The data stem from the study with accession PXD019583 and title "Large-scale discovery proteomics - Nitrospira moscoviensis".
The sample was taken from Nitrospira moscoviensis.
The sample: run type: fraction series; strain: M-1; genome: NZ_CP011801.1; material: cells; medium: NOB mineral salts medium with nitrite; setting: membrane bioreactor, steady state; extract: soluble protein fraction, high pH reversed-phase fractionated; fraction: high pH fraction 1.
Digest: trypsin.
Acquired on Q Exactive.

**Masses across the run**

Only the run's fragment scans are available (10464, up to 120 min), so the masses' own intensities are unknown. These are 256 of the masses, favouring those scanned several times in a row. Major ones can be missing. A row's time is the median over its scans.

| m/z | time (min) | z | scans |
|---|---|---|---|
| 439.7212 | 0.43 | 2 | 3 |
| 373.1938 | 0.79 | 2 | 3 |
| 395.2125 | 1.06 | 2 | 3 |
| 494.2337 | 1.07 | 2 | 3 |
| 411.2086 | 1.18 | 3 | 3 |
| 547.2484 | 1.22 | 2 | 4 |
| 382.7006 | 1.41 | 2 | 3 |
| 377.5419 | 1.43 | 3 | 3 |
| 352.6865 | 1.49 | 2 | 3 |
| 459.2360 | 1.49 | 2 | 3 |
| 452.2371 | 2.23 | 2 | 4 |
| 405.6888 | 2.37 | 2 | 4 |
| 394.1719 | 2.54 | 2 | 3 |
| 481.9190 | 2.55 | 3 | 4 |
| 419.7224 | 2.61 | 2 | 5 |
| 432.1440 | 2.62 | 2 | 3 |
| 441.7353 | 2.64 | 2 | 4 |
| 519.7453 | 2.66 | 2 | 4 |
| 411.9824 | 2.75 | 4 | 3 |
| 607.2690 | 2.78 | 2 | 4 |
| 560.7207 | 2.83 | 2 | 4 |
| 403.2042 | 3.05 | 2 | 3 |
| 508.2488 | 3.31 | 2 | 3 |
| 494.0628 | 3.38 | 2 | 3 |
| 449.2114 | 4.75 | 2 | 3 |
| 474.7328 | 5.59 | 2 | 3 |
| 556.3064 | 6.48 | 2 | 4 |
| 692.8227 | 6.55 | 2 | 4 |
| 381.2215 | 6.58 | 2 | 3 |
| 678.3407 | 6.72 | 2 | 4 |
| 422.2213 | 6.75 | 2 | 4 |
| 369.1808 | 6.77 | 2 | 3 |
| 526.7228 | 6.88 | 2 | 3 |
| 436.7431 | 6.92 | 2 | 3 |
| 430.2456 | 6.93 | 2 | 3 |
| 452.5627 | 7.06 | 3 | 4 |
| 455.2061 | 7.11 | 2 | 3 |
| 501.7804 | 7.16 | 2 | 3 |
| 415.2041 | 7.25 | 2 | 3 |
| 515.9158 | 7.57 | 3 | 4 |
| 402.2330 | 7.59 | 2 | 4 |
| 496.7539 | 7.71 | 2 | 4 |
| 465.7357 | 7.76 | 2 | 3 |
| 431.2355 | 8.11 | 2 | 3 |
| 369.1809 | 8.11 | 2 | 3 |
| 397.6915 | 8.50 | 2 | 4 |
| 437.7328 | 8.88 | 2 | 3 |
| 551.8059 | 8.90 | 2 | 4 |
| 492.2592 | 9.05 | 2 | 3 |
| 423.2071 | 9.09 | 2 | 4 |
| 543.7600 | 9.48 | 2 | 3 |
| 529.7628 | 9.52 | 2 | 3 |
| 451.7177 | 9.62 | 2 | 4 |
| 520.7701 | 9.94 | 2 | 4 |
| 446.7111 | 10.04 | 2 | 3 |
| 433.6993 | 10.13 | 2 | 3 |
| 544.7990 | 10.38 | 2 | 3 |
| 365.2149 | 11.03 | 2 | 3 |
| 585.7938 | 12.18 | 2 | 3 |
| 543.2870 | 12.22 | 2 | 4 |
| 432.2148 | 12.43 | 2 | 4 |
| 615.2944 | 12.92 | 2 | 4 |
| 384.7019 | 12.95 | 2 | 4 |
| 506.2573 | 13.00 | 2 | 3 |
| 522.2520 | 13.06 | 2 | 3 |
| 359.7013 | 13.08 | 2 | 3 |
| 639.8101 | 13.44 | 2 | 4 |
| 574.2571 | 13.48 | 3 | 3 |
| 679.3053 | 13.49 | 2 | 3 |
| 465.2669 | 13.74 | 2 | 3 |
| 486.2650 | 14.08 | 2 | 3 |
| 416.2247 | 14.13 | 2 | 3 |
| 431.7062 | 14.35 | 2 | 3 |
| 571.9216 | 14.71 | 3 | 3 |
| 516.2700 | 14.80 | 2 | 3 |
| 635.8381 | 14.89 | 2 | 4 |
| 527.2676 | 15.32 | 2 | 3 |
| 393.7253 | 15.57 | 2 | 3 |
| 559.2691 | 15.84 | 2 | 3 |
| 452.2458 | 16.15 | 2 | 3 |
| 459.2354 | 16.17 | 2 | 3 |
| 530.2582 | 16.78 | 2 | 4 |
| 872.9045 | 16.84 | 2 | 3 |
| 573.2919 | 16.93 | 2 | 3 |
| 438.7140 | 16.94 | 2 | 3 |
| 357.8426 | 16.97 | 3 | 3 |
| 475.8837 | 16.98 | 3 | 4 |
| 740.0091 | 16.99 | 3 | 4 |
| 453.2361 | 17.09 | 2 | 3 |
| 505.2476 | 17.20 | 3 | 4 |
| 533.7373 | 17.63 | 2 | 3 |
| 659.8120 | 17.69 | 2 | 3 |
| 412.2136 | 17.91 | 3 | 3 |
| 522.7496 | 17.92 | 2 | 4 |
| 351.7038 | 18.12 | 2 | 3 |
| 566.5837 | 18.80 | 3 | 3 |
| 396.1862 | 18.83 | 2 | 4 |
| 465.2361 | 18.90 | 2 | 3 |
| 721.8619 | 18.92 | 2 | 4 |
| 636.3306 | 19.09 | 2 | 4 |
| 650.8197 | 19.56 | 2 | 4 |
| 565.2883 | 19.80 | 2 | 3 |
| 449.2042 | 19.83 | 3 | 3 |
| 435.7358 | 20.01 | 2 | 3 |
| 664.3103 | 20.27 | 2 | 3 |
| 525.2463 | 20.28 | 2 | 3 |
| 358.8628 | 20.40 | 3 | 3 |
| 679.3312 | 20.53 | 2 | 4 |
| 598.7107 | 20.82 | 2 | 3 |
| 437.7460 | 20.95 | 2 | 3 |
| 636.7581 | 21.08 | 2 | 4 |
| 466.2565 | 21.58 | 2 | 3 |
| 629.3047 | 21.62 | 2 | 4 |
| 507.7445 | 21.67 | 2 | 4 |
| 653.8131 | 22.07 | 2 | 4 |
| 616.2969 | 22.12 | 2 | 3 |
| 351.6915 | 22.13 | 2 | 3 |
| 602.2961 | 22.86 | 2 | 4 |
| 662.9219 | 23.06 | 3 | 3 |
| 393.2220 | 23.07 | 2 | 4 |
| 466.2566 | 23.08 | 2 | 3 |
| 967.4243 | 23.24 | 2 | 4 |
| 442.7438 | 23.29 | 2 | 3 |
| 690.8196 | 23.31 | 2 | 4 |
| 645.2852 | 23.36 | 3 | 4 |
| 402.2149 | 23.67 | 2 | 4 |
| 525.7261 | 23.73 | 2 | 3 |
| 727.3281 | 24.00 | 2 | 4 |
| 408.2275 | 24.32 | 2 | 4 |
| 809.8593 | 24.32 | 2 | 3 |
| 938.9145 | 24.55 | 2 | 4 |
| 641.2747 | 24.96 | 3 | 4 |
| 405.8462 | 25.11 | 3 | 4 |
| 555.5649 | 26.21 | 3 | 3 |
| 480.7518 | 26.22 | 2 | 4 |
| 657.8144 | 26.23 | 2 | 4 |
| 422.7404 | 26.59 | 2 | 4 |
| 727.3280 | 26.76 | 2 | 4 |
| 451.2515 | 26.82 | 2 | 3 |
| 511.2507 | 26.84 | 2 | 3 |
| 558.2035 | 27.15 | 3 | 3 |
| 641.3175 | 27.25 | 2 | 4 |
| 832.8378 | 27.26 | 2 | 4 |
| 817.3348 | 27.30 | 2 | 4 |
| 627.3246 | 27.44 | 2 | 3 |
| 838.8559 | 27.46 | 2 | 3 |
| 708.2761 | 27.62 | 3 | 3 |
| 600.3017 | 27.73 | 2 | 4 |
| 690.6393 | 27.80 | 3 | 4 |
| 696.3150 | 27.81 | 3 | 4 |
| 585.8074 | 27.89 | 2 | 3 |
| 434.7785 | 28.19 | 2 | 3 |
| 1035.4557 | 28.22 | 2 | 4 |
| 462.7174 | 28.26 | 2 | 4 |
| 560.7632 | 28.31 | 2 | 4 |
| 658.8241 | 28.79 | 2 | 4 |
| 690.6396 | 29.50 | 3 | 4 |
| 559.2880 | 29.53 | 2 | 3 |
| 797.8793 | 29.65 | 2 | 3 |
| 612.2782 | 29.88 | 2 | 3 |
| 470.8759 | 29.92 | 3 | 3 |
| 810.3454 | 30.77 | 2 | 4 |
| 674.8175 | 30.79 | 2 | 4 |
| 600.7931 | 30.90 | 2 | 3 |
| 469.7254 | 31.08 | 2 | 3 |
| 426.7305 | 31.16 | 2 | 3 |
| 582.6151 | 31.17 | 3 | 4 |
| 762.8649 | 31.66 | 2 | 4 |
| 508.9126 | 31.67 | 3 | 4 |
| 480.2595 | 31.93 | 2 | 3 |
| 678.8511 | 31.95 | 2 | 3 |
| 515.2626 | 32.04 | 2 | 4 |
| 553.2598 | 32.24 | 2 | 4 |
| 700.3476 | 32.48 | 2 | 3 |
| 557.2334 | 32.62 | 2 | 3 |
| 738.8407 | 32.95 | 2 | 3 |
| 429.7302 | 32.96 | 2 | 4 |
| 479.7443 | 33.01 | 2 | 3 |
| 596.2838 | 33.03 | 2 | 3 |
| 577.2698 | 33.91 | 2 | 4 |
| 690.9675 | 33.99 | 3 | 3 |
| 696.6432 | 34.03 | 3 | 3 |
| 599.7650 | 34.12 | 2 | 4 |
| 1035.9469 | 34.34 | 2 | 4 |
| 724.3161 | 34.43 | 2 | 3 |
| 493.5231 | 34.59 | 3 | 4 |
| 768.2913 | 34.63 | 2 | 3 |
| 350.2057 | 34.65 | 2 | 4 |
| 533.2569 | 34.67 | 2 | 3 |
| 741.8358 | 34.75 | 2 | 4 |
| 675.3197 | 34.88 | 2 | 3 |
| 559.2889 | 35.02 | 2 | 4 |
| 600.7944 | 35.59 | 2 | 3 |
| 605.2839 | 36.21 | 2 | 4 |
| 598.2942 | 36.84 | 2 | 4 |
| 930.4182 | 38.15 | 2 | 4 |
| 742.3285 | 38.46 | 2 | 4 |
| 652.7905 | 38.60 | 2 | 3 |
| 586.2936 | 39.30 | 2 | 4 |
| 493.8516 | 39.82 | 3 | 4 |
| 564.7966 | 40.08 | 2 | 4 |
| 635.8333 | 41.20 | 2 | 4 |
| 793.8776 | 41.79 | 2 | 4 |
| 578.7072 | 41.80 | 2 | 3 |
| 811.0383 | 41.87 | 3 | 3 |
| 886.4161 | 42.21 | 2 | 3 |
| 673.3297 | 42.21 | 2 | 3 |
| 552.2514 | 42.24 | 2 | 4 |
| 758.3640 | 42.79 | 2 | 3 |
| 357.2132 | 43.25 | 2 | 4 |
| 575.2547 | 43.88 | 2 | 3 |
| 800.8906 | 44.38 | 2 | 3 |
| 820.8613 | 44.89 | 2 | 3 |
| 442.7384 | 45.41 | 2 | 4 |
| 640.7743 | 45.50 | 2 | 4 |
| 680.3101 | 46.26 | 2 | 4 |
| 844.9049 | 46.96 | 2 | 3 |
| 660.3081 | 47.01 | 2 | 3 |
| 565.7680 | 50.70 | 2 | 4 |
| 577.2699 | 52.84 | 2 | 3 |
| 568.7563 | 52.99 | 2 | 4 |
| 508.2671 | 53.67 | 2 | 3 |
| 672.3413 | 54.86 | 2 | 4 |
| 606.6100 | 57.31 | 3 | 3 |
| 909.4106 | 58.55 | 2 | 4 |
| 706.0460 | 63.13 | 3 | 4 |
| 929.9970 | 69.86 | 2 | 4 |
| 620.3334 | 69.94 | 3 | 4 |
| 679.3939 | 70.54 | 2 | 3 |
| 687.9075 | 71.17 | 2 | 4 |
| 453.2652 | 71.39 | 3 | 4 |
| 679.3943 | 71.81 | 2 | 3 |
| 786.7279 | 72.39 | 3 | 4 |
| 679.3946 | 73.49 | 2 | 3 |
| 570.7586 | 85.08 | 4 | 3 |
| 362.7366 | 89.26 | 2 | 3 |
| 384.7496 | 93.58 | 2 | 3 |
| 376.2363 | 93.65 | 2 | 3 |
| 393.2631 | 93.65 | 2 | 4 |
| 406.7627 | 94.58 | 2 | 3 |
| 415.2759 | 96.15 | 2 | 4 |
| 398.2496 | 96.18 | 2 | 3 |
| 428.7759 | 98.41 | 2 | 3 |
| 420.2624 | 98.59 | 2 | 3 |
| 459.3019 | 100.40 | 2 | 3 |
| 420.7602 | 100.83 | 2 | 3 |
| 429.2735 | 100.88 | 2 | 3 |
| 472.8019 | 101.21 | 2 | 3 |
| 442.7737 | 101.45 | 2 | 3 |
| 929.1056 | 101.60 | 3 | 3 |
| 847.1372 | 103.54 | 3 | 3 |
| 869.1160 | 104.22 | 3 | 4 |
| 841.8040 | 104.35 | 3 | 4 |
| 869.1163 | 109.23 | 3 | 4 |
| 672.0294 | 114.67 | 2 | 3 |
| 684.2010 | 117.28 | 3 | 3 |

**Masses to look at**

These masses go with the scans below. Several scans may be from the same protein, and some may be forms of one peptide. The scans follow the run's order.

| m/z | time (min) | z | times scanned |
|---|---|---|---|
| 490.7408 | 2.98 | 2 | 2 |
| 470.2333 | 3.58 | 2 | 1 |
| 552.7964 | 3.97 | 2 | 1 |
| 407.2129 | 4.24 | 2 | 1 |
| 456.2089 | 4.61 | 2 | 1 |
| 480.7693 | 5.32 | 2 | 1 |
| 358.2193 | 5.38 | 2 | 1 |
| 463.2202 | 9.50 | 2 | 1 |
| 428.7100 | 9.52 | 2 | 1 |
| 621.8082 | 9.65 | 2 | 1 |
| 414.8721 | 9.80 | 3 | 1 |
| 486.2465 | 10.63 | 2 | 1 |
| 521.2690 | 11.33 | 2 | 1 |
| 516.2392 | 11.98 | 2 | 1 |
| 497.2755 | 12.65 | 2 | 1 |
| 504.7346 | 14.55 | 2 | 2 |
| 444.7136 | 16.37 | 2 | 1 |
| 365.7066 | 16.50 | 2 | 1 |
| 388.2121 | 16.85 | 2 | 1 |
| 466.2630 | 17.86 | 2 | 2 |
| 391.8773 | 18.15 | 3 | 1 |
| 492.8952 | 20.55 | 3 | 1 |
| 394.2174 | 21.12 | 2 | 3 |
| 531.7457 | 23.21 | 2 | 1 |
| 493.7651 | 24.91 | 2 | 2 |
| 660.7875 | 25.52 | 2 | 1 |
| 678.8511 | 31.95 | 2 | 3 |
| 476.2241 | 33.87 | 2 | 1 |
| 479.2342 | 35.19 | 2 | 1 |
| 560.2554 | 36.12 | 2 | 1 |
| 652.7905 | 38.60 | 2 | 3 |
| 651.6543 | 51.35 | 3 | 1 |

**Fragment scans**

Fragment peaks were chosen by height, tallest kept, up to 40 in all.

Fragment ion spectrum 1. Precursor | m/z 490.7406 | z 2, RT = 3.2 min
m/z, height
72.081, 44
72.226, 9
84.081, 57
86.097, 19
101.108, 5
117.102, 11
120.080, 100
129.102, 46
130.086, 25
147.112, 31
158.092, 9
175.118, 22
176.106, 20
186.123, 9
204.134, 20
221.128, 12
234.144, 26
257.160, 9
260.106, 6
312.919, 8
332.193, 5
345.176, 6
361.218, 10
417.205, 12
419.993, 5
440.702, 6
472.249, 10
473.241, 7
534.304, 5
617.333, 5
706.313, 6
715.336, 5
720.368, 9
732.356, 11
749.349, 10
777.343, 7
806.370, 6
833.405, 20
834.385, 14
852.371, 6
What each peak is: 84.081 (Imm-K-NH3), 101.108 (Imm-K), 120.080 (Imm-F), 129.102 (y1-H2O), 130.086 (y1-NH3), 147.112 (y1), 186.123 (y2-H2O), 204.134 (y2), 221.128 (a2), 257.160 (y3-H2O), 332.193 (y4), 417.205 (y8^2), 617.333 (y6), 706.313 (b6), 715.336 (y7-NH3), 732.356 (y7), 749.349 (a7), 777.343 (b7), 806.370 (a8), 833.405 (y8), 834.385 (b8)
Candidate peptides:
* FTDREGAGK - 99%
Source protein: Glyceraldehyde-3-phosphate dehydrogenase (gapA, A0A0K2G8Y1)

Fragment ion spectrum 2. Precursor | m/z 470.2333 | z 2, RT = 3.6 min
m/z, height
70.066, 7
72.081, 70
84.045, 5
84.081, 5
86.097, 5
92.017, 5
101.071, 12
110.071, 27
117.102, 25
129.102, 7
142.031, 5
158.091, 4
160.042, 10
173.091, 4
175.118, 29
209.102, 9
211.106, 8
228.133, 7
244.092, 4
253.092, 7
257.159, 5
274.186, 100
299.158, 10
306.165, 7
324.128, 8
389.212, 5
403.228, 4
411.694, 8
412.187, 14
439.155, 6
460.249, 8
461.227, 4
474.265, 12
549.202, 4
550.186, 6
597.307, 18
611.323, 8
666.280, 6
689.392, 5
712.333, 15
What each peak is: 72.081 (Imm-V), 84.045 (Imm-Q-NH3), 101.071 (Imm-Q), 110.071 (Imm-H), 158.091 (y1-NH3), 175.118 (y1), 209.102 (int HA), 211.106 (b2-NH3), 228.133 (b2), 244.092 (int QD), 253.092 (int DH), 257.159 (y2-NH3), 274.186 (y2), 299.158 (y5^2), 324.128 (int DHA), 389.212 (y3), 411.694 (y7-H2O^2), 412.187 (y7-NH3^2), 439.155 (int DHAD), 460.249 (y4), 461.227 (parent-H2O^2), 597.307 (y5), 666.280 (b6), 712.333 (y6)
Candidate peptides:
* VQDHADVR - 99%
Source protein: Glucose-1-phosphate adenylyltransferase (glgC1, A0A0K2GD78)

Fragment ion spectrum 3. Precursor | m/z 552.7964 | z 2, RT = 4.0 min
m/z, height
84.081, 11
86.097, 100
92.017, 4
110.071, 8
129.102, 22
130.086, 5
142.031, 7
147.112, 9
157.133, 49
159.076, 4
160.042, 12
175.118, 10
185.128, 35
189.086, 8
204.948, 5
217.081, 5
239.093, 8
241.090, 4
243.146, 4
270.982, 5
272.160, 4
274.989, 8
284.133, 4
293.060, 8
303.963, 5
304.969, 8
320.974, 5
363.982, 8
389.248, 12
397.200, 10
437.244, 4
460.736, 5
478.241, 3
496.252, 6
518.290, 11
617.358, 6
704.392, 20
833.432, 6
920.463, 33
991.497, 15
What each peak is: 84.081 (Imm-K-NH3), 86.097 (Imm-L/I), 129.102 (y1-H2O), 130.086 (y1-NH3), 147.112 (y1), 157.133 (a2), 159.076 (int AS), 185.128 (b2), 189.086 (int SE-CO), 217.081 (int SE), 243.146 (int GGK), 272.160 (b3), 389.248 (y4), 460.736 (y9^2), 496.252 (y10^2), 518.290 (y5), 617.358 (y6), 704.392 (y7), 833.432 (y8), 920.463 (y9), 991.497 (y10)
Candidate peptides:
* IASESVEGGKK - 99%
Source protein: Aminopeptidase (NITMOv2_0271, A0A0K2G701)

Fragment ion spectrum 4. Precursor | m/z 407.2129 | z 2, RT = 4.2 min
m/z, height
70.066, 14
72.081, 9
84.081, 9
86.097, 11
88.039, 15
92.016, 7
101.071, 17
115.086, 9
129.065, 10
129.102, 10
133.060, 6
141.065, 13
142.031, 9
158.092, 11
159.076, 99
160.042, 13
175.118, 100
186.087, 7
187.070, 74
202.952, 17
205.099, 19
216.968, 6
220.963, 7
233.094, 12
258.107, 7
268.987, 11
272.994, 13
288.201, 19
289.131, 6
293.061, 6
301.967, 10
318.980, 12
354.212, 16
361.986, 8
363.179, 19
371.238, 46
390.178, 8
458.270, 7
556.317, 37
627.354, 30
What each peak is: 70.066 (Imm-P), 72.081 (Imm-V), 88.039 (a1), 101.071 (Imm-Q), 129.065 (int AG), 158.092 (y1-NH3), 159.076 (a2), 175.118 (y1), 186.087 (int GQ), 187.070 (b2), 258.107 (b3), 354.212 (y3-NH3), 371.238 (y3), 556.317 (y5), 627.354 (y6)
Candidate peptides:
* DAAGQPVR - 95%
Source protein: histidine kinase (NITMOv2_0173, A0A0K2G6N9)

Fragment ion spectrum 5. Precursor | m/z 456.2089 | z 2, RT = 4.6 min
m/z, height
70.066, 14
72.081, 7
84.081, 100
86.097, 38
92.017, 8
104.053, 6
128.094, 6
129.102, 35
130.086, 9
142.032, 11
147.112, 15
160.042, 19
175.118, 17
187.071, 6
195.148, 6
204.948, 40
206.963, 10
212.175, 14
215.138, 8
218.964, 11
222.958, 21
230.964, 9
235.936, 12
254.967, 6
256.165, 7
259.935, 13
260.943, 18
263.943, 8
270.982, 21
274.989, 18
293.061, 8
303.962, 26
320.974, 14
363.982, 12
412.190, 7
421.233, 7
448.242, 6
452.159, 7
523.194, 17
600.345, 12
What each peak is: none
Candidate peptides: no confident match

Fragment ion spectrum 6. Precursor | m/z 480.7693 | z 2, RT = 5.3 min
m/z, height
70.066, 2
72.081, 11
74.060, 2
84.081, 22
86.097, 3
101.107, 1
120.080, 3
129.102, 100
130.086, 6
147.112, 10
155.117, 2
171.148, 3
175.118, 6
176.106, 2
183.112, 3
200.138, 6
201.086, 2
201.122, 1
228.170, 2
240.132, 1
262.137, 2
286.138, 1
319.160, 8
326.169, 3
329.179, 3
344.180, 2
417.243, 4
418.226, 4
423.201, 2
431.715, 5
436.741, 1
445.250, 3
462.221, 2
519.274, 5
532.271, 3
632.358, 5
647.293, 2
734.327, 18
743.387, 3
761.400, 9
What each peak is: 72.081 (Imm-V), 74.060 (Imm-T), 84.081 (Imm-K-NH3), 86.097 (Imm-L/I), 101.107 (Imm-K), 129.102 (y1-H2O), 130.086 (y1-NH3), 147.112 (y1), 183.112 (b2-NH3), 200.138 (b2), 262.137 (y2), 319.160 (y3), 326.169 (int ELT-H2O), 329.179 (b3), 344.180 (int ELT), 418.226 (y4), 436.741 (y8-NH3^2), 445.250 (y8^2), 519.274 (y5), 632.358 (y6), 743.387 (y7-H2O), 761.400 (y7)
Candidate peptides:
* AKELTVGDK - 99%
Source protein: thioredoxin-dependent peroxiredoxin (bcp, A0A0K2GAH9)

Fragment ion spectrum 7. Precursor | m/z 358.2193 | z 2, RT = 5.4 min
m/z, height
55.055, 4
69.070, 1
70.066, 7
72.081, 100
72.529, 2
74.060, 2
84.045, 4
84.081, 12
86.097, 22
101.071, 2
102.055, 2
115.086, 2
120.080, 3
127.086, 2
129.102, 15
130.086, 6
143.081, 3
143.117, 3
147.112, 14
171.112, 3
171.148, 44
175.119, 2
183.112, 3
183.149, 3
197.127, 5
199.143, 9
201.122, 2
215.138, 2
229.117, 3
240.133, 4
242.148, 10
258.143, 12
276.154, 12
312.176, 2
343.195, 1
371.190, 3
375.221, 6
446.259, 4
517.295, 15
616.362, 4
What each peak is: 72.081 (Imm-V), 84.045 (Imm-E-H2O), 84.081 (Imm-K-NH3), 102.055 (Imm-E), 115.086 (int AA-CO), 129.102 (y1-H2O), 130.086 (y1-NH3), 143.081 (int AA), 143.117 (int VA-CO), 147.112 (y1), 171.112 (int VA), 171.148 (a2), 199.143 (b2), 201.122 (int VE-CO), 229.117 (int VE), 242.148 (int VAA), 258.143 (y2-H2O), 276.154 (y2), 371.190 (int AAVE), 375.221 (y3), 446.259 (y4), 517.295 (y5), 616.362 (y6)
Candidate peptides:
* VVAAVEK - 99%
Source protein: histidine kinase (NITMOv2_0173, A0A0K2G6N9)

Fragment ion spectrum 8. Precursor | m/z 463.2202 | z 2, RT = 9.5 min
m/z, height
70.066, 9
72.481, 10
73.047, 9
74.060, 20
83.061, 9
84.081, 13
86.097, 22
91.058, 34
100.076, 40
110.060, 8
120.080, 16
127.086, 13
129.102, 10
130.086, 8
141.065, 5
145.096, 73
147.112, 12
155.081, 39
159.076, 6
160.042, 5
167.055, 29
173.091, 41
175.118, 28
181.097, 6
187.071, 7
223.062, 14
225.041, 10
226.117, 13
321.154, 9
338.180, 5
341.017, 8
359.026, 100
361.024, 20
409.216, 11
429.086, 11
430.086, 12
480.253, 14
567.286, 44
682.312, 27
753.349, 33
What each peak is: 74.060 (Imm-T), 141.065 (int SA-H2O), 145.096 (a2), 155.081 (b2-H2O), 159.076 (int SA), 173.091 (b2), 175.118 (y1), 187.071 (int AD), 226.117 (b3-H2O), 321.154 (y2-NH3), 338.180 (y2), 409.216 (y3), 480.253 (y4), 567.286 (y5), 682.312 (y6), 753.349 (y7)
Candidate peptides:
* ATADSAAYR - 99%
Source protein: Phosphate-starvation-inducible E (NITMOv2_0182, A0A0K2G7N3)

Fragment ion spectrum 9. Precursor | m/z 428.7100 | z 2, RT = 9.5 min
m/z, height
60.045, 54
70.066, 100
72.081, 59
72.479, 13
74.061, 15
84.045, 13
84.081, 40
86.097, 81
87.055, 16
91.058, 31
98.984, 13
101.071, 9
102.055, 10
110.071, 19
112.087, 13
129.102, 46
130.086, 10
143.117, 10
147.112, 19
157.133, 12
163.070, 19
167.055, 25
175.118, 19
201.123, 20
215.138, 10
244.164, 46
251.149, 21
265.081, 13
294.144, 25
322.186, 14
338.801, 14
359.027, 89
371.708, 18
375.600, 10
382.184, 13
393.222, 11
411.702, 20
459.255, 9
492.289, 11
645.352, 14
What each peak is: 60.045 (Imm-S), 72.081 (Imm-V), 86.097 (Imm-L/I), 110.071 (Imm-H), 163.070 (y2), 251.149 (b2), 322.186 (b3), 382.184 (b8-H2O^2), 393.222 (b4), 492.289 (b5)
Candidate peptides:
* LHAAVDSSG - 98%
Source protein: Glucose-1-phosphate adenylyltransferase (glgC1, A0A0K2GD78)

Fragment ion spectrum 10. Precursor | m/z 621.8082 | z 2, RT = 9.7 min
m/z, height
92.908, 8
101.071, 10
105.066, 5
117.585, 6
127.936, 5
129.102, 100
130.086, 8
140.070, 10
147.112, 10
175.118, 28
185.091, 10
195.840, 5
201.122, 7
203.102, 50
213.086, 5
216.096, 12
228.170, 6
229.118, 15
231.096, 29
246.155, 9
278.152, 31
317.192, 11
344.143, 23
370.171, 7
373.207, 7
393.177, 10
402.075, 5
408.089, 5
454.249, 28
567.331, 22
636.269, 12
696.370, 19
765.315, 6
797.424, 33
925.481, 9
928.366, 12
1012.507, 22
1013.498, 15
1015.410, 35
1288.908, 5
What each peak is: 101.071 (Imm-Q), 175.118 (y1), 203.102 (a2), 213.086 (b2-H2O), 216.096 (int SQ), 231.096 (b2), 246.155 (y2), 317.192 (y3), 454.249 (y4), 567.331 (y5), 696.370 (y6), 797.424 (y7), 925.481 (y8), 1012.507 (y9)
Candidate peptides:
* TESQTELHAAR - 90%
Source protein: Putative Pytoene desaturase (NITMOv2_1425, A0A0K2GB88)

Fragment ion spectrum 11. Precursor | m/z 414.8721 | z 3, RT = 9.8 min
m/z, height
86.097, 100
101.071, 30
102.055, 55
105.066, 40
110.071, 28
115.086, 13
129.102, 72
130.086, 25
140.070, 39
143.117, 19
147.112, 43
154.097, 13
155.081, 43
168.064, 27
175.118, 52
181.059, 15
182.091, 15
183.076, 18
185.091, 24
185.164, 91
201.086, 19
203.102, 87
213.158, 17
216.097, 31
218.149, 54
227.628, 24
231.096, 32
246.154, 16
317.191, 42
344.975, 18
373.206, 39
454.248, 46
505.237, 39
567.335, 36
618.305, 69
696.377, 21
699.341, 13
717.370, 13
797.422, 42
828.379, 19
Same neutral mass as scan 10, at another charge and at about the same time. The peaks in common include scan 10's b2, y1, y2, y3, y4, y5, y6 and y7.
What each peak is: 86.097 (Imm-L/I), 101.071 (Imm-Q), 102.055 (Imm-E), 110.071 (Imm-H), 175.118 (y1), 203.102 (a2), 227.628 (y4^2), 231.096 (b2), 246.154 (y2), 317.191 (y3), 454.248 (y4), 567.335 (y5), 696.377 (y6), 797.422 (y7)
Candidate peptides:
* TESQTELHAAR - 99%
Source protein: Putative Pytoene desaturase (NITMOv2_1425, A0A0K2GB88)

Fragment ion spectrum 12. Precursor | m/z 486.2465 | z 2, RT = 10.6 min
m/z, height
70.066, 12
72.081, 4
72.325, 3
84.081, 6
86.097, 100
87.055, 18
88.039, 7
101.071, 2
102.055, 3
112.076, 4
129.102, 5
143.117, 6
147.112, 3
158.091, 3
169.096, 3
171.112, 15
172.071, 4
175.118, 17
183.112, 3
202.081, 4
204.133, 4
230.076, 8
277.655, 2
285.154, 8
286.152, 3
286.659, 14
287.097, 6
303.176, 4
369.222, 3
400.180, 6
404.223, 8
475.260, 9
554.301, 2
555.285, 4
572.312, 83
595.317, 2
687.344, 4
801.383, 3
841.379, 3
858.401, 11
What each peak is: 70.066 (Imm-P), 86.097 (Imm-L/I), 87.055 (Imm-N), 88.039 (Imm-D), 101.071 (Imm-Q), 143.117 (a2), 158.091 (y1-NH3), 169.096 (int PA), 171.112 (b2), 172.071 (int GN), 175.118 (y1), 202.081 (int ND-CO), 230.076 (int ND), 277.655 (y5-H2O^2), 285.154 (b3), 286.152 (y2-NH3), 286.659 (y5^2), 287.097 (int GND), 303.176 (y2), 400.180 (b4), 404.223 (y3), 475.260 (y4), 554.301 (y5-H2O), 555.285 (y5-NH3), 572.312 (y5), 687.344 (y6), 801.383 (y7), 841.379 (y8-NH3), 858.401 (y8)
Candidate peptides:
* LGNDPATQR - 99%
Source protein: Aminopeptidase (NITMOv2_0271, A0A0K2G701)

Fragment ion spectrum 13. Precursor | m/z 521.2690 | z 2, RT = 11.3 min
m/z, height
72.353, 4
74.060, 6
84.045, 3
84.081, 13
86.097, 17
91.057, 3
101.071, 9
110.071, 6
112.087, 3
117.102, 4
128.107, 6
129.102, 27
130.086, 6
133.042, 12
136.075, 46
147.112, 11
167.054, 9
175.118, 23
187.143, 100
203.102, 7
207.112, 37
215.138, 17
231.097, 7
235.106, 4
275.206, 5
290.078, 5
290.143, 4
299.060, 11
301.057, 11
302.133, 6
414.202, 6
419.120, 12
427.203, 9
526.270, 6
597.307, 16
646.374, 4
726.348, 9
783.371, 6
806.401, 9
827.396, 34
What each peak is: 74.060 (a1), 84.045 (Imm-E-H2O), 86.097 (Imm-L/I), 110.071 (Imm-H), 112.087 (Imm-R-NH3), 175.118 (y1), 187.143 (a2), 203.102 (int TE-CO), 215.138 (b2), 231.097 (int TE), 290.143 (y2), 302.133 (int TEA), 414.202 (y7^2), 427.203 (y3), 526.270 (y4), 597.307 (y5), 726.348 (y6), 827.396 (y7)
Candidate peptides:
* TITEAVHDR - 99%
Source protein: N-ethylmaleimide reductase (nemA, A0A0K2G676)

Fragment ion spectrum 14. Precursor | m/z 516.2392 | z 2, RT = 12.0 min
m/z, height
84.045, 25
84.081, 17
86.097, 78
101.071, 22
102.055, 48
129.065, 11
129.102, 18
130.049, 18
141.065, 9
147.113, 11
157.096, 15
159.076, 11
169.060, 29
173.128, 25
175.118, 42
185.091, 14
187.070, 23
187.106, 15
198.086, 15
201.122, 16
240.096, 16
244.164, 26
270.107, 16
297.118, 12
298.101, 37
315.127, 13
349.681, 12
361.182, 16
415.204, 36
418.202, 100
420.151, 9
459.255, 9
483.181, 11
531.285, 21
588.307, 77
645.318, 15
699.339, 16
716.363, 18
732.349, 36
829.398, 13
What each peak is: 84.045 (Imm-E-H2O), 86.097 (Imm-L/I), 101.071 (Imm-Q), 102.055 (a1), 159.076 (a2), 169.060 (b2-H2O), 175.118 (y1), 187.070 (b2), 297.118 (int GEQ-H2O), 298.101 (b3-H2O), 315.127 (int GEQ), 349.681 (y7-H2O^2), 361.182 (y3), 418.202 (y4), 483.181 (b5-H2O), 531.285 (y5), 588.307 (y6), 699.339 (y7-NH3), 716.363 (y7)
Candidate peptides:
* EGEQGLGGER - 99%
Source protein: DUF262 domain-containing protein (NITMOv2_3340, A0A0K2GFJ8)
Probably mixed in: LSPSADQSPK/2 at m/z 515.26, with 147.113 (y1), 201.122 (b2), 244.164 (y2), 459.255 (y4), 645.318 (y6), 732.349 (y7), 829.398 (y8)

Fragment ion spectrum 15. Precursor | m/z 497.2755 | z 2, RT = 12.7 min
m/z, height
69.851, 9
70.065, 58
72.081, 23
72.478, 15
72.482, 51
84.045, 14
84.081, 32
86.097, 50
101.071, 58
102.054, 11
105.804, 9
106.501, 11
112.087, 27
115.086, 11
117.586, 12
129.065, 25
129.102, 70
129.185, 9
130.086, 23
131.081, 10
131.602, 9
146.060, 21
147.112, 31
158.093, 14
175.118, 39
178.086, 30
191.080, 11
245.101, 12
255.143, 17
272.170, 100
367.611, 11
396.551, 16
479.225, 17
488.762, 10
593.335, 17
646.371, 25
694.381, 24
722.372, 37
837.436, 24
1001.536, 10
What each peak is: 70.065 (Imm-P), 84.045 (Imm-E-H2O), 86.097 (Imm-L/I), 102.054 (Imm-E), 112.087 (Imm-R-NH3), 158.093 (y1-NH3), 175.118 (y1), 255.143 (y2-NH3), 272.170 (y2), 488.762 (parent-NH3^2), 593.335 (b5), 694.381 (a6), 722.372 (b6), 837.436 (y7)
Candidate peptides:
* RPIPEEPR - 95%
Source protein: DNA-binding protein Fis / transcriptional regulator, Fis family (NITMOv2_0458, A0A0K2G7P6)

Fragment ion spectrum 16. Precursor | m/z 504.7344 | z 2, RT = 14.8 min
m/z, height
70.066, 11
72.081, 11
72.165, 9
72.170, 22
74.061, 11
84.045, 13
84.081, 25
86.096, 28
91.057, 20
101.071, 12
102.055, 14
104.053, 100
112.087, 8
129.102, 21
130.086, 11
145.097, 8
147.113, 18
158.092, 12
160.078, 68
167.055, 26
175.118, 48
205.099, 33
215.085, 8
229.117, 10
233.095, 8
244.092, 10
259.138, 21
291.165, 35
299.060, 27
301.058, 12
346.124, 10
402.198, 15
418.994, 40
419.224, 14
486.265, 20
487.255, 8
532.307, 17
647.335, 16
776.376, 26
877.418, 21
What each peak is: 74.061 (Imm-T), 84.045 (Imm-E-H2O), 84.081 (Imm-K-NH3), 86.096 (Imm-L/I), 101.071 (Imm-Q), 102.055 (Imm-E), 104.053 (Imm-M), 129.102 (y1-H2O), 130.086 (y1-NH3), 147.113 (y1), 205.099 (a2), 215.085 (b2-H2O), 229.117 (int DL), 233.095 (b2), 291.165 (y3), 346.124 (int TED), 402.198 (y4-NH3), 419.224 (y4), 532.307 (y5), 647.335 (y6), 776.376 (y7), 877.418 (y8)
Candidate peptides:
* MTEDLQGSK - 99%
Source protein: histidine kinase (NITMOv2_1112, A0A0K2G9B4)

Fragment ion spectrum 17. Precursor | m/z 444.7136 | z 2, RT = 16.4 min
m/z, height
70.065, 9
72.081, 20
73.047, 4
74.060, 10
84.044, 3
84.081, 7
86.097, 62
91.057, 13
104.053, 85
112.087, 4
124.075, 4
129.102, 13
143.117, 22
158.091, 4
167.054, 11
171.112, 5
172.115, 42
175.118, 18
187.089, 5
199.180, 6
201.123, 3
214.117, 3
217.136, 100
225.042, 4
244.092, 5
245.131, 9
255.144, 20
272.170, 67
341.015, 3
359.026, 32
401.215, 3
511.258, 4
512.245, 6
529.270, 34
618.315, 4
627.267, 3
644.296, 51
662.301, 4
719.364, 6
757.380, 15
What each peak is: 70.065 (Imm-P), 84.044 (Imm-E-H2O), 86.097 (Imm-L/I), 104.053 (Imm-M), 112.087 (Imm-R-NH3), 158.091 (y1-NH3), 175.118 (y1), 217.136 (a2), 244.092 (int DQ), 245.131 (b2), 255.144 (y2-NH3), 272.170 (y2), 401.215 (y3), 511.258 (y4-H2O), 512.245 (y4-NH3), 529.270 (y4), 627.267 (y5-NH3), 644.296 (y5), 757.380 (y6)
Candidate peptides:
* MLDQEPR - 99%
Source protein: Inosine-5'-monophosphate dehydrogenase (guaB, A0A0K2G9X3)

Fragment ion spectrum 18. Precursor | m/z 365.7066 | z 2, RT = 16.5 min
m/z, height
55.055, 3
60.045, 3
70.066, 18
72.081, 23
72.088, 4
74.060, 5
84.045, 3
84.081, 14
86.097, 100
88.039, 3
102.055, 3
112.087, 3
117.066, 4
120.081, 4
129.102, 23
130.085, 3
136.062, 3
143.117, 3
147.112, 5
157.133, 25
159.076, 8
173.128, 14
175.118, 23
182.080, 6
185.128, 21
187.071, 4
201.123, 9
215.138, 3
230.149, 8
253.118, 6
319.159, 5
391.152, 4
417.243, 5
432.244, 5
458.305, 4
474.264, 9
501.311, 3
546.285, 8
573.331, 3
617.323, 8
What each peak is: 84.045 (Imm-E-H2O), 84.081 (Imm-K-NH3), 86.097 (Imm-L/I), 102.055 (Imm-E), 129.102 (y1-H2O), 130.085 (y1-NH3), 147.112 (y1), 157.133 (a2), 185.128 (b2), 417.243 (y4), 546.285 (y5)
Candidate peptides:
* AIEAAQK - 30%
Source protein: Cell division protein FtsZ (ftsZ, A0A0K2G883), if the peptide is right

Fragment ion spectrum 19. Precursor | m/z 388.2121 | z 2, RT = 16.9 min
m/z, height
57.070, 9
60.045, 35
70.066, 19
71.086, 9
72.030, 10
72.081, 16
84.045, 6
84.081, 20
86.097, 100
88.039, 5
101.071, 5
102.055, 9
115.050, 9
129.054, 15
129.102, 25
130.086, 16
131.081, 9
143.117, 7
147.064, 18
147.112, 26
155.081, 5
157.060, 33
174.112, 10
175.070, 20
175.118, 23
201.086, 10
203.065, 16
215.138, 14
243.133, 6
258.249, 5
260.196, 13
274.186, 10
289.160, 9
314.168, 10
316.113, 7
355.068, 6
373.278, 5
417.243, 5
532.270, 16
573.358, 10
What each peak is: 60.045 (a1), 84.045 (Imm-E-H2O), 84.081 (Imm-K-NH3), 86.097 (Imm-L/I), 88.039 (Imm-D), 102.055 (Imm-E), 129.102 (y1-H2O), 130.086 (y1-NH3), 147.112 (y1), 175.070 (a2), 201.086 (int AE), 203.065 (b2), 215.138 (int EL-CO), 243.133 (int EL), 260.196 (y2), 314.168 (int AEL), 316.113 (int DAE), 373.278 (y3), 573.358 (y5)
Candidate peptides:
* SDAELLK - 95%
Source protein: Putative Cytochrome c55x (NITMOv2_3963, A0A0K2GIA5)

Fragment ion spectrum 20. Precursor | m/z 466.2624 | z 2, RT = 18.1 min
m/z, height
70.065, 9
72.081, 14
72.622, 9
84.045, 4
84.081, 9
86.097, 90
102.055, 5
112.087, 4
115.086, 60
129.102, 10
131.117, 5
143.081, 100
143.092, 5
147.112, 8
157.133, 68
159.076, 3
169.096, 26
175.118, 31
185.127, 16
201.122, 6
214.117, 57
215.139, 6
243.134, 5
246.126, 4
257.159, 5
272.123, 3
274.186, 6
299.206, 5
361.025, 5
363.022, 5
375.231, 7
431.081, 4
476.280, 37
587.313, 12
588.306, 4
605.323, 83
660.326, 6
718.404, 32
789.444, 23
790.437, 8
What each peak is: 72.081 (Imm-V), 84.045 (Imm-E-H2O), 86.097 (Imm-L/I), 102.055 (Imm-E), 112.087 (Imm-R-NH3), 115.086 (a2), 143.081 (b2), 157.133 (int AI-CO), 175.118 (y1), 185.127 (int AI), 201.122 (int TV), 214.117 (b3), 215.139 (int IE-CO), 243.134 (int IE), 257.159 (y2-NH3), 274.186 (y2), 375.231 (y3), 476.280 (y4), 587.313 (y5-H2O), 605.323 (y5), 718.404 (y6), 789.444 (y7)
Candidate peptides:
* AAAIETTVR - 99%
Source protein: DUF262 domain-containing protein (NITMOv2_3340, A0A0K2GFJ8)

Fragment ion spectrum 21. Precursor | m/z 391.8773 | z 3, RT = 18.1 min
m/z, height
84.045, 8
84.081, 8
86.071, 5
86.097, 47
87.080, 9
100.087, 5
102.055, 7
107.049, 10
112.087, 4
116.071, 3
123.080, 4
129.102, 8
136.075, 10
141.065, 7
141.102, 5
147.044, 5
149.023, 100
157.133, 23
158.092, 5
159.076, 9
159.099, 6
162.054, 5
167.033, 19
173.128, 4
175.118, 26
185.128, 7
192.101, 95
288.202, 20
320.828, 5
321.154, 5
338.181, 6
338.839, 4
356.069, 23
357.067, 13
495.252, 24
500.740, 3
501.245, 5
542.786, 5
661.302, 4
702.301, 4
What each peak is: 84.045 (Imm-E-H2O), 86.097 (Imm-L/I), 102.055 (Imm-E), 112.087 (Imm-R-NH3), 157.133 (a2), 158.092 (y1-NH3), 175.118 (y1), 185.128 (b2), 288.202 (y2), 495.252 (y8^2), 542.786 (y9-H2O^2)
Candidate peptides:
* ALTARDEEIR - 90%
Source protein: Lipoprotein (NITMOv2_3025, A0A0K2GEQ2)

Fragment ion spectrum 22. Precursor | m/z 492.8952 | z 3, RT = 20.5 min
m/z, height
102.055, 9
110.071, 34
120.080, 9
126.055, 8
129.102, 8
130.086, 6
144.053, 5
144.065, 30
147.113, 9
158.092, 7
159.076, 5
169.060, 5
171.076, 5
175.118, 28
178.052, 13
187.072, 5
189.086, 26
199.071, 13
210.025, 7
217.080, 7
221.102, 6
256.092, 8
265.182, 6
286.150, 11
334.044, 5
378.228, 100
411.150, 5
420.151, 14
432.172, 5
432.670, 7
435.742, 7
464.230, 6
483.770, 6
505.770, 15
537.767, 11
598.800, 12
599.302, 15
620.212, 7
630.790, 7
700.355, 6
What each peak is: 102.055 (Imm-E), 158.092 (y1-NH3), 159.076 (int TG), 169.060 (int GE-H2O), 175.118 (y1), 187.072 (int GE), 189.086 (a2), 199.071 (b2-H2O), 217.080 (b2), 256.092 (b3-H2O), 265.182 (y4^2), 378.228 (y6^2), 435.742 (y7^2), 505.770 (y9-CH4SO^2), 537.767 (y9^2)
Candidate peptides:
* DTGEGM(ox)DPEVVRR - 90%
Source protein: histidine kinase (NITMOv2_0173, A0A0K2G6N9)

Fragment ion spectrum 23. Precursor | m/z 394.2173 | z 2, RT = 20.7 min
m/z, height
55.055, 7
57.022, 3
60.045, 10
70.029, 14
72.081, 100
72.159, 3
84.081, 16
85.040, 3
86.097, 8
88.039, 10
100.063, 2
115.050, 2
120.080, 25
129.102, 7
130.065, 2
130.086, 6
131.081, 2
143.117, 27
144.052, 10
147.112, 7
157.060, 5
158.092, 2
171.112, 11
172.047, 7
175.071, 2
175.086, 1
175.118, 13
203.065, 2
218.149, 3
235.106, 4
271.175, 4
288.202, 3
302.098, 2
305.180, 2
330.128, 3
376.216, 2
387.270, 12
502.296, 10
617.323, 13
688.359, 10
What each peak is: 72.081 (Imm-V), 86.097 (Imm-L/I), 88.039 (Imm-D), 143.117 (a2), 158.092 (y1-NH3), 171.112 (b2), 175.118 (y1), 271.175 (y2-NH3), 288.202 (y2), 302.098 (int ADD), 330.128 (int DDV), 387.270 (y3), 502.296 (y4), 617.323 (y5), 688.359 (y6)
Candidate peptides:
* VADDVLR - 99%
Source protein: Cell division protein FtsZ (ftsZ, A0A0K2G883)

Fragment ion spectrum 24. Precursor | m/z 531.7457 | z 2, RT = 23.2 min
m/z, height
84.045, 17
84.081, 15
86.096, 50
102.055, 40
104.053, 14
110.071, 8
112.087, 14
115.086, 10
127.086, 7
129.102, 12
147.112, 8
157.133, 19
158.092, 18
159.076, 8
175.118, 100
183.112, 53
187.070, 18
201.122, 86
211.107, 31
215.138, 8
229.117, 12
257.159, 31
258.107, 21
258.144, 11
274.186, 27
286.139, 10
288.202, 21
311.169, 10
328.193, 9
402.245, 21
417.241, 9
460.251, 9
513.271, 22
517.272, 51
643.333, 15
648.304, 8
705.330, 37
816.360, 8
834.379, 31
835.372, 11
What each peak is: 84.045 (Imm-E-H2O), 102.055 (a1), 104.053 (Imm-M), 112.087 (Imm-R-NH3), 158.092 (y1-NH3), 159.076 (int EG-CO), 175.118 (y1), 187.070 (int EG), 201.122 (a2), 211.107 (b2-H2O), 229.117 (b2), 257.159 (y2-NH3), 274.186 (y2), 286.139 (int VEG), 460.251 (y4), 517.272 (y5), 648.304 (y6), 705.330 (y7), 816.360 (y8-H2O), 834.379 (y8)
Candidate peptides:
* EVEGMGGEVR - 99%
Source protein: Putative Pytoene desaturase (NITMOv2_1425, A0A0K2GB88)

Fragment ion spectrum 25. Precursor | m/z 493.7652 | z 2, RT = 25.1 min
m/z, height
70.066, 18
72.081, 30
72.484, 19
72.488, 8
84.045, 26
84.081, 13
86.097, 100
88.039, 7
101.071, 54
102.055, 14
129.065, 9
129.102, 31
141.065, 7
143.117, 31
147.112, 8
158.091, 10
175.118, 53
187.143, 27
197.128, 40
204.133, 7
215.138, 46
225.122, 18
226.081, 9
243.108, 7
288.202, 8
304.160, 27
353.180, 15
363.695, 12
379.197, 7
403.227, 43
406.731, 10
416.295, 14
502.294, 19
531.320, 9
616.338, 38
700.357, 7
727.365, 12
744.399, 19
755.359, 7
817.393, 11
What each peak is: 72.081 (Imm-V), 84.045 (Imm-E-H2O), 86.097 (Imm-L/I), 101.071 (Imm-Q), 102.055 (a1), 158.091 (y1-NH3), 175.118 (y1), 215.138 (a2), 225.122 (b2-H2O), 243.108 (int QN), 304.160 (y2), 353.180 (b3-H2O), 363.695 (y6-H2O^2), 403.227 (y3), 502.294 (y4), 616.338 (y5), 727.365 (y6-NH3), 744.399 (y6)
Candidate peptides:
* ELQNVVER - 99%
Source protein: Transcriptional regulator, NifA subfamily, Fis Family (NITMOv2_4144, A0A0K2GHW8)

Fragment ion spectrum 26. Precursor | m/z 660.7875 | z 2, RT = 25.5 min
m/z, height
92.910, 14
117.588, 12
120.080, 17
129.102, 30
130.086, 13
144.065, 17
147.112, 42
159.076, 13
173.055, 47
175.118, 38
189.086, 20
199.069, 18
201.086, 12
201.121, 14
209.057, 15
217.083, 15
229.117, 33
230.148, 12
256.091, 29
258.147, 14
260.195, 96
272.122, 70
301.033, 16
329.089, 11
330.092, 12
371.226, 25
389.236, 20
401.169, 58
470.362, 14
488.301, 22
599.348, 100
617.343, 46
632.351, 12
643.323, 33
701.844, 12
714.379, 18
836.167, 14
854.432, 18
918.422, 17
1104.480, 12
What each peak is: 175.118 (y1), 189.086 (a2), 199.069 (b2-H2O), 217.083 (b2), 256.091 (b3-H2O), 599.348 (y5), 714.379 (y6), 854.432 (y8-CH4SO), 918.422 (y8), 1104.480 (y10)
Candidate peptides:
* DTGEGM(ox)DPEVVR - 90%
Source protein: histidine kinase (NITMOv2_0173, A0A0K2G6N9)

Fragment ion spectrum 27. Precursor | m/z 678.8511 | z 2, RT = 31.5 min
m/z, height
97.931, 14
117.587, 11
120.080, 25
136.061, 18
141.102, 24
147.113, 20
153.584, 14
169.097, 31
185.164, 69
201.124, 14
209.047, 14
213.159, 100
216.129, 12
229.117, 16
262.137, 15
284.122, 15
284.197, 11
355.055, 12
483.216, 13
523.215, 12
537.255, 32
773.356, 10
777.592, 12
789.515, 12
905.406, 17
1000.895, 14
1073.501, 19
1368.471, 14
What each peak is: 141.102 (int AP-CO), 147.113 (y1), 169.097 (int AP), 185.164 (a2), 201.124 (int EV-CO), 213.159 (b2), 229.117 (int EV), 262.137 (y2), 284.122 (int PAD), 284.197 (b3), 483.216 (int PADQA), 537.255 (y10^2), 773.356 (y7-NH3), 905.406 (y8), 1073.501 (y10)
Candidate peptides:
* VLAPADQATEVDK - 90%
Source protein: Inosine-5'-monophosphate dehydrogenase (guaB, A0A0K2G9X3)

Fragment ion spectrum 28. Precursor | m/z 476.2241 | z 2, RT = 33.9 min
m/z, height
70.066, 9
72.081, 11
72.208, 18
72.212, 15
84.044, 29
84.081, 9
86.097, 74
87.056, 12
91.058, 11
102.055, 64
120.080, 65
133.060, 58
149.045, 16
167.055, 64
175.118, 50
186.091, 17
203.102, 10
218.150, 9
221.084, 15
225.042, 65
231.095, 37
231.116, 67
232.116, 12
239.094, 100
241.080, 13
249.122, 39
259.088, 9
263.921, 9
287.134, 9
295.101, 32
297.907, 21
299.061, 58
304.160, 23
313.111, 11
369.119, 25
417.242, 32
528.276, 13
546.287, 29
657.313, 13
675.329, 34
What each peak is: 84.044 (Imm-E-H2O), 86.097 (Imm-L/I), 102.055 (a1), 120.080 (Imm-F), 175.118 (y1), 249.122 (a2), 287.134 (y2-NH3), 304.160 (y2), 417.242 (y3), 528.276 (y4-H2O), 546.287 (y4), 657.313 (y5-H2O), 675.329 (y5)
Candidate peptides:
* EFEELER - 99%
Source protein: DNA-binding protein Fis / transcriptional regulator, Fis family (NITMOv2_0458, A0A0K2G7P6)

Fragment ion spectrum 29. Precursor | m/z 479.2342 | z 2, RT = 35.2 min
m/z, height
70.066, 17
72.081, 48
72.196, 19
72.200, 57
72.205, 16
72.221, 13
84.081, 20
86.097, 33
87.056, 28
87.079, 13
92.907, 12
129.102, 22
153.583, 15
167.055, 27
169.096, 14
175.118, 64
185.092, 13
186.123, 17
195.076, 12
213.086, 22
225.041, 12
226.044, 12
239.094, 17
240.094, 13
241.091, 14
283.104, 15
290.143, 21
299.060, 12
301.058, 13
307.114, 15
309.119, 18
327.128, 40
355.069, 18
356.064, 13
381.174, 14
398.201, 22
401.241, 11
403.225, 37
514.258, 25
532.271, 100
What each peak is: 72.081 (Imm-V), 86.097 (Imm-L/I), 87.056 (Imm-N), 175.118 (y1), 185.092 (a2), 195.076 (b2-H2O), 213.086 (b2), 290.143 (y2), 309.119 (b3-H2O), 327.128 (b3), 403.225 (y3), 514.258 (y4-H2O), 532.271 (y4)
Candidate peptides:
* (pyro)-QTNVELDR - 99%
Source protein: histidine kinase (NITMOv2_1112, A0A0K2G9B4)

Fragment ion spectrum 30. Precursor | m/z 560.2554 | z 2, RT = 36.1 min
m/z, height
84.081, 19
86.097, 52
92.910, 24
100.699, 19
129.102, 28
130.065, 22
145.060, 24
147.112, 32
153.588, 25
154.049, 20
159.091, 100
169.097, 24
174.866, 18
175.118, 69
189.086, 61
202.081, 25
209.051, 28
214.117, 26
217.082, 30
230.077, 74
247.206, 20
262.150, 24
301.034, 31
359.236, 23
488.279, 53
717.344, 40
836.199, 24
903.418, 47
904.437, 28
What each peak is: 86.097 (Imm-L/I), 159.091 (Imm-W), 175.118 (y1), 189.086 (a2), 202.081 (int ND-CO), 217.082 (b2), 230.077 (int ND), 359.236 (y3), 488.279 (y4), 717.344 (y6), 903.418 (y7)
Candidate peptides:
* SEWNDEAIR - 99%
Source protein: DUF262 domain-containing protein (NITMOv2_3340, A0A0K2GFJ8)

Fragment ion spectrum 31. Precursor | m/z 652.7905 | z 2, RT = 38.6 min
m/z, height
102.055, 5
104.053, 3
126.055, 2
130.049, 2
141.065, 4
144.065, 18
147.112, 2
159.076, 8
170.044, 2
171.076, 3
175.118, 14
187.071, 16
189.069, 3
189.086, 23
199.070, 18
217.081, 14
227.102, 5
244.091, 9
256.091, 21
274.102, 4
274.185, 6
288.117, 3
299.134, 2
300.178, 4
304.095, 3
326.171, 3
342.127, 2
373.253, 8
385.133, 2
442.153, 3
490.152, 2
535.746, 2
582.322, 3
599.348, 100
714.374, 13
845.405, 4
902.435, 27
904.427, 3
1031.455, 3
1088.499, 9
Compared with scan 26, this peptide measures about 15.99 Da lighter. Recurring here: that scan's b2, y1, y5 and y6. Shifted by that mass: that scan's y8 to 902.435, y10 to 1088.499.
What each peak is: 102.055 (Imm-E), 104.053 (Imm-M), 141.065 (int TG-H2O), 159.076 (int TG), 175.118 (y1), 187.071 (int GE), 189.069 (int GM), 189.086 (a2), 199.070 (b2-H2O), 217.081 (b2), 227.102 (int PE), 244.091 (int GEG), 256.091 (b3-H2O), 274.102 (b3), 274.185 (y2), 288.117 (int TGE), 304.095 (int GMD), 326.171 (int PEV), 342.127 (int DPE), 373.253 (y3), 385.133 (b4-H2O), 442.153 (b5-H2O), 535.746 (y10-H2O^2), 582.322 (y5-NH3), 599.348 (y5), 714.374 (y6), 902.435 (y8), 1088.499 (y10)
Candidate peptides:
* DTGEGMDPEVVR - 99%
Source protein: histidine kinase (NITMOv2_0173, A0A0K2G6N9)

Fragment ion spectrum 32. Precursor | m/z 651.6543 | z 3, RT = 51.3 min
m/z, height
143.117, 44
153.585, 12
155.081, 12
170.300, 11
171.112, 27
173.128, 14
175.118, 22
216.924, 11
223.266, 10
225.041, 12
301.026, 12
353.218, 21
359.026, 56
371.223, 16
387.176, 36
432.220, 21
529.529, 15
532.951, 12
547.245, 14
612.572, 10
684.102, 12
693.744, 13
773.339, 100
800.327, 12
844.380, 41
What each peak is: 143.117 (a2), 155.081 (int GP), 171.112 (b2), 175.118 (y1), 353.218 (b4-H2O), 371.223 (b4), 387.176 (y6^2), 432.220 (y3), 547.245 (y4), 773.339 (y6), 844.380 (y7)
Candidate peptides:
* AVVTVADEGPGIAPEDQER - 90%
Source protein: histidine kinase (NITMOv2_1112, A0A0K2G9B4)

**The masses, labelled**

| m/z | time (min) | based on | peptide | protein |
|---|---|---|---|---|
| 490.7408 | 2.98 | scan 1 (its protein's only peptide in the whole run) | FTDREGAGK | gapA (rests on one peptide) |
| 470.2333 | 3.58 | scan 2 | VQDHADVR | glgC1 |
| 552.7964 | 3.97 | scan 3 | IASESVEGGKK | Aminopeptidase (A0A0K2G701) |
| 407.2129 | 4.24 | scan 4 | DAAGQPVR | histidine kinase (A0A0K2G6N9) |
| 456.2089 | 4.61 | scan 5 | unknown | - |
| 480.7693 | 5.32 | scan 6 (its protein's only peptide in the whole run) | AKELTVGDK | bcp (rests on one peptide) |
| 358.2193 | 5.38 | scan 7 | VVAAVEK | histidine kinase (A0A0K2G6N9) |
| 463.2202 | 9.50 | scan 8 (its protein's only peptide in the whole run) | ATADSAAYR | Phosphate-starvation-inducible E (A0A0K2G7N3) (rests on one peptide) |
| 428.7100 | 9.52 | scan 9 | LHAAVDSSG | glgC1 |
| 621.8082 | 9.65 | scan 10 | TESQTELHAAR | Putative Pytoene desaturase (A0A0K2GB88) |
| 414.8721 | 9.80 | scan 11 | TESQTELHAAR | Putative Pytoene desaturase (A0A0K2GB88) |
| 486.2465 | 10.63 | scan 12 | LGNDPATQR | Aminopeptidase (A0A0K2G701) |
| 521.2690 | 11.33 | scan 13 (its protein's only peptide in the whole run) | TITEAVHDR | nemA (rests on one peptide) |
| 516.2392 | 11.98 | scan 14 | EGEQGLGGER | DUF262 domain-containing protein (A0A0K2GFJ8) |
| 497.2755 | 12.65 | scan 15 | RPIPEEPR | DNA-binding protein Fis / transcriptional regulator, Fis family (A0A0K2G7P6) |
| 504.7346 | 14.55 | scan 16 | MTEDLQGSK | histidine kinase (A0A0K2G9B4) |
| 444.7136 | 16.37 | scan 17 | MLDQEPR | guaB |
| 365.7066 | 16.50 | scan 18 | AIEAAQK (only a guess) | ftsZ, if the peptide is right |
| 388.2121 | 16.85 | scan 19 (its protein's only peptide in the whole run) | SDAELLK | Putative Cytochrome c55x (A0A0K2GIA5) (rests on one peptide) |
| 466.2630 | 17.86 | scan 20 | AAAIETTVR | DUF262 domain-containing protein (A0A0K2GFJ8) |
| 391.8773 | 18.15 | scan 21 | ALTARDEEIR | Lipoprotein (A0A0K2GEQ2) |
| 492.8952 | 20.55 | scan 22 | DTGEGM(ox)DPEVVRR | histidine kinase (A0A0K2G6N9) |
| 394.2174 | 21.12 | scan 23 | VADDVLR | ftsZ |
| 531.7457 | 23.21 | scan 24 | EVEGMGGEVR | Putative Pytoene desaturase (A0A0K2GB88) |
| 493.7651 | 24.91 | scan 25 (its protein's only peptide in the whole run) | ELQNVVER | Transcriptional regulator, NifA subfamily, Fis Family (A0A0K2GHW8) (rests on one peptide) |
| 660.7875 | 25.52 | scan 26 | DTGEGM(ox)DPEVVR | histidine kinase (A0A0K2G6N9) |
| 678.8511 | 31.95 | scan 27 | VLAPADQATEVDK | guaB |
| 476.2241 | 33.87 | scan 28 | EFEELER | DNA-binding protein Fis / transcriptional regulator, Fis family (A0A0K2G7P6) |
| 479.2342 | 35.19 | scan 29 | (pyro)-QTNVELDR | histidine kinase (A0A0K2G9B4) |
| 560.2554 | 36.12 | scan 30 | SEWNDEAIR | DUF262 domain-containing protein (A0A0K2GFJ8) |
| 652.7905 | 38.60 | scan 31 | DTGEGMDPEVVR | histidine kinase (A0A0K2G6N9) |
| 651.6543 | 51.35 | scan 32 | AVVTVADEGPGIAPEDQER | histidine kinase (A0A0K2G9B4) |

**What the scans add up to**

- Scans 2 and 9: 2 peptides of Glucose-1-phosphate adenylyltransferase (glgC1, A0A0K2GD78). These scans cover residues 337-344 and 404-412 of its 412 residues.
- Scans 3 and 12: 2 peptides of Aminopeptidase (NITMOv2_0271, A0A0K2G701). These scans cover residues 222-232 and 708-716 of its 901 residues.
- Scans 4, 7, 22, 26 and 31: 4 peptides of histidine kinase (NITMOv2_0173, A0A0K2G6N9). These scans cover residues 227-233, 266-273 and 725-737 of its 956 residues.
- Scans 10, 11 and 24: 2 peptides of Putative Pytoene desaturase (NITMOv2_1425, A0A0K2GB88). These scans cover residues 221-230 and 250-260 of its 441 residues.
- Scans 14, 20 and 30: 3 peptides of DUF262 domain-containing protein (NITMOv2_3340, A0A0K2GFJ8). These scans cover residues 194-202, 487-496 and 584-592 of its 731 residues.
- Scans 15 and 28: 2 peptides of DNA-binding protein Fis / transcriptional regulator, Fis family (NITMOv2_0458, A0A0K2G7P6). These scans cover residues 145-152 and 597-603 of its 647 residues.
- Scans 16, 29 and 32: 3 peptides of histidine kinase (NITMOv2_1112, A0A0K2G9B4). These scans cover residues 400-408, 420-427 and 702-720 of its 769 residues.
- Scans 17 and 27: 2 peptides of Inosine-5'-monophosphate dehydrogenase (guaB, A0A0K2G9X3). These scans cover residues 1-7 and 74-86 of its 488 residues.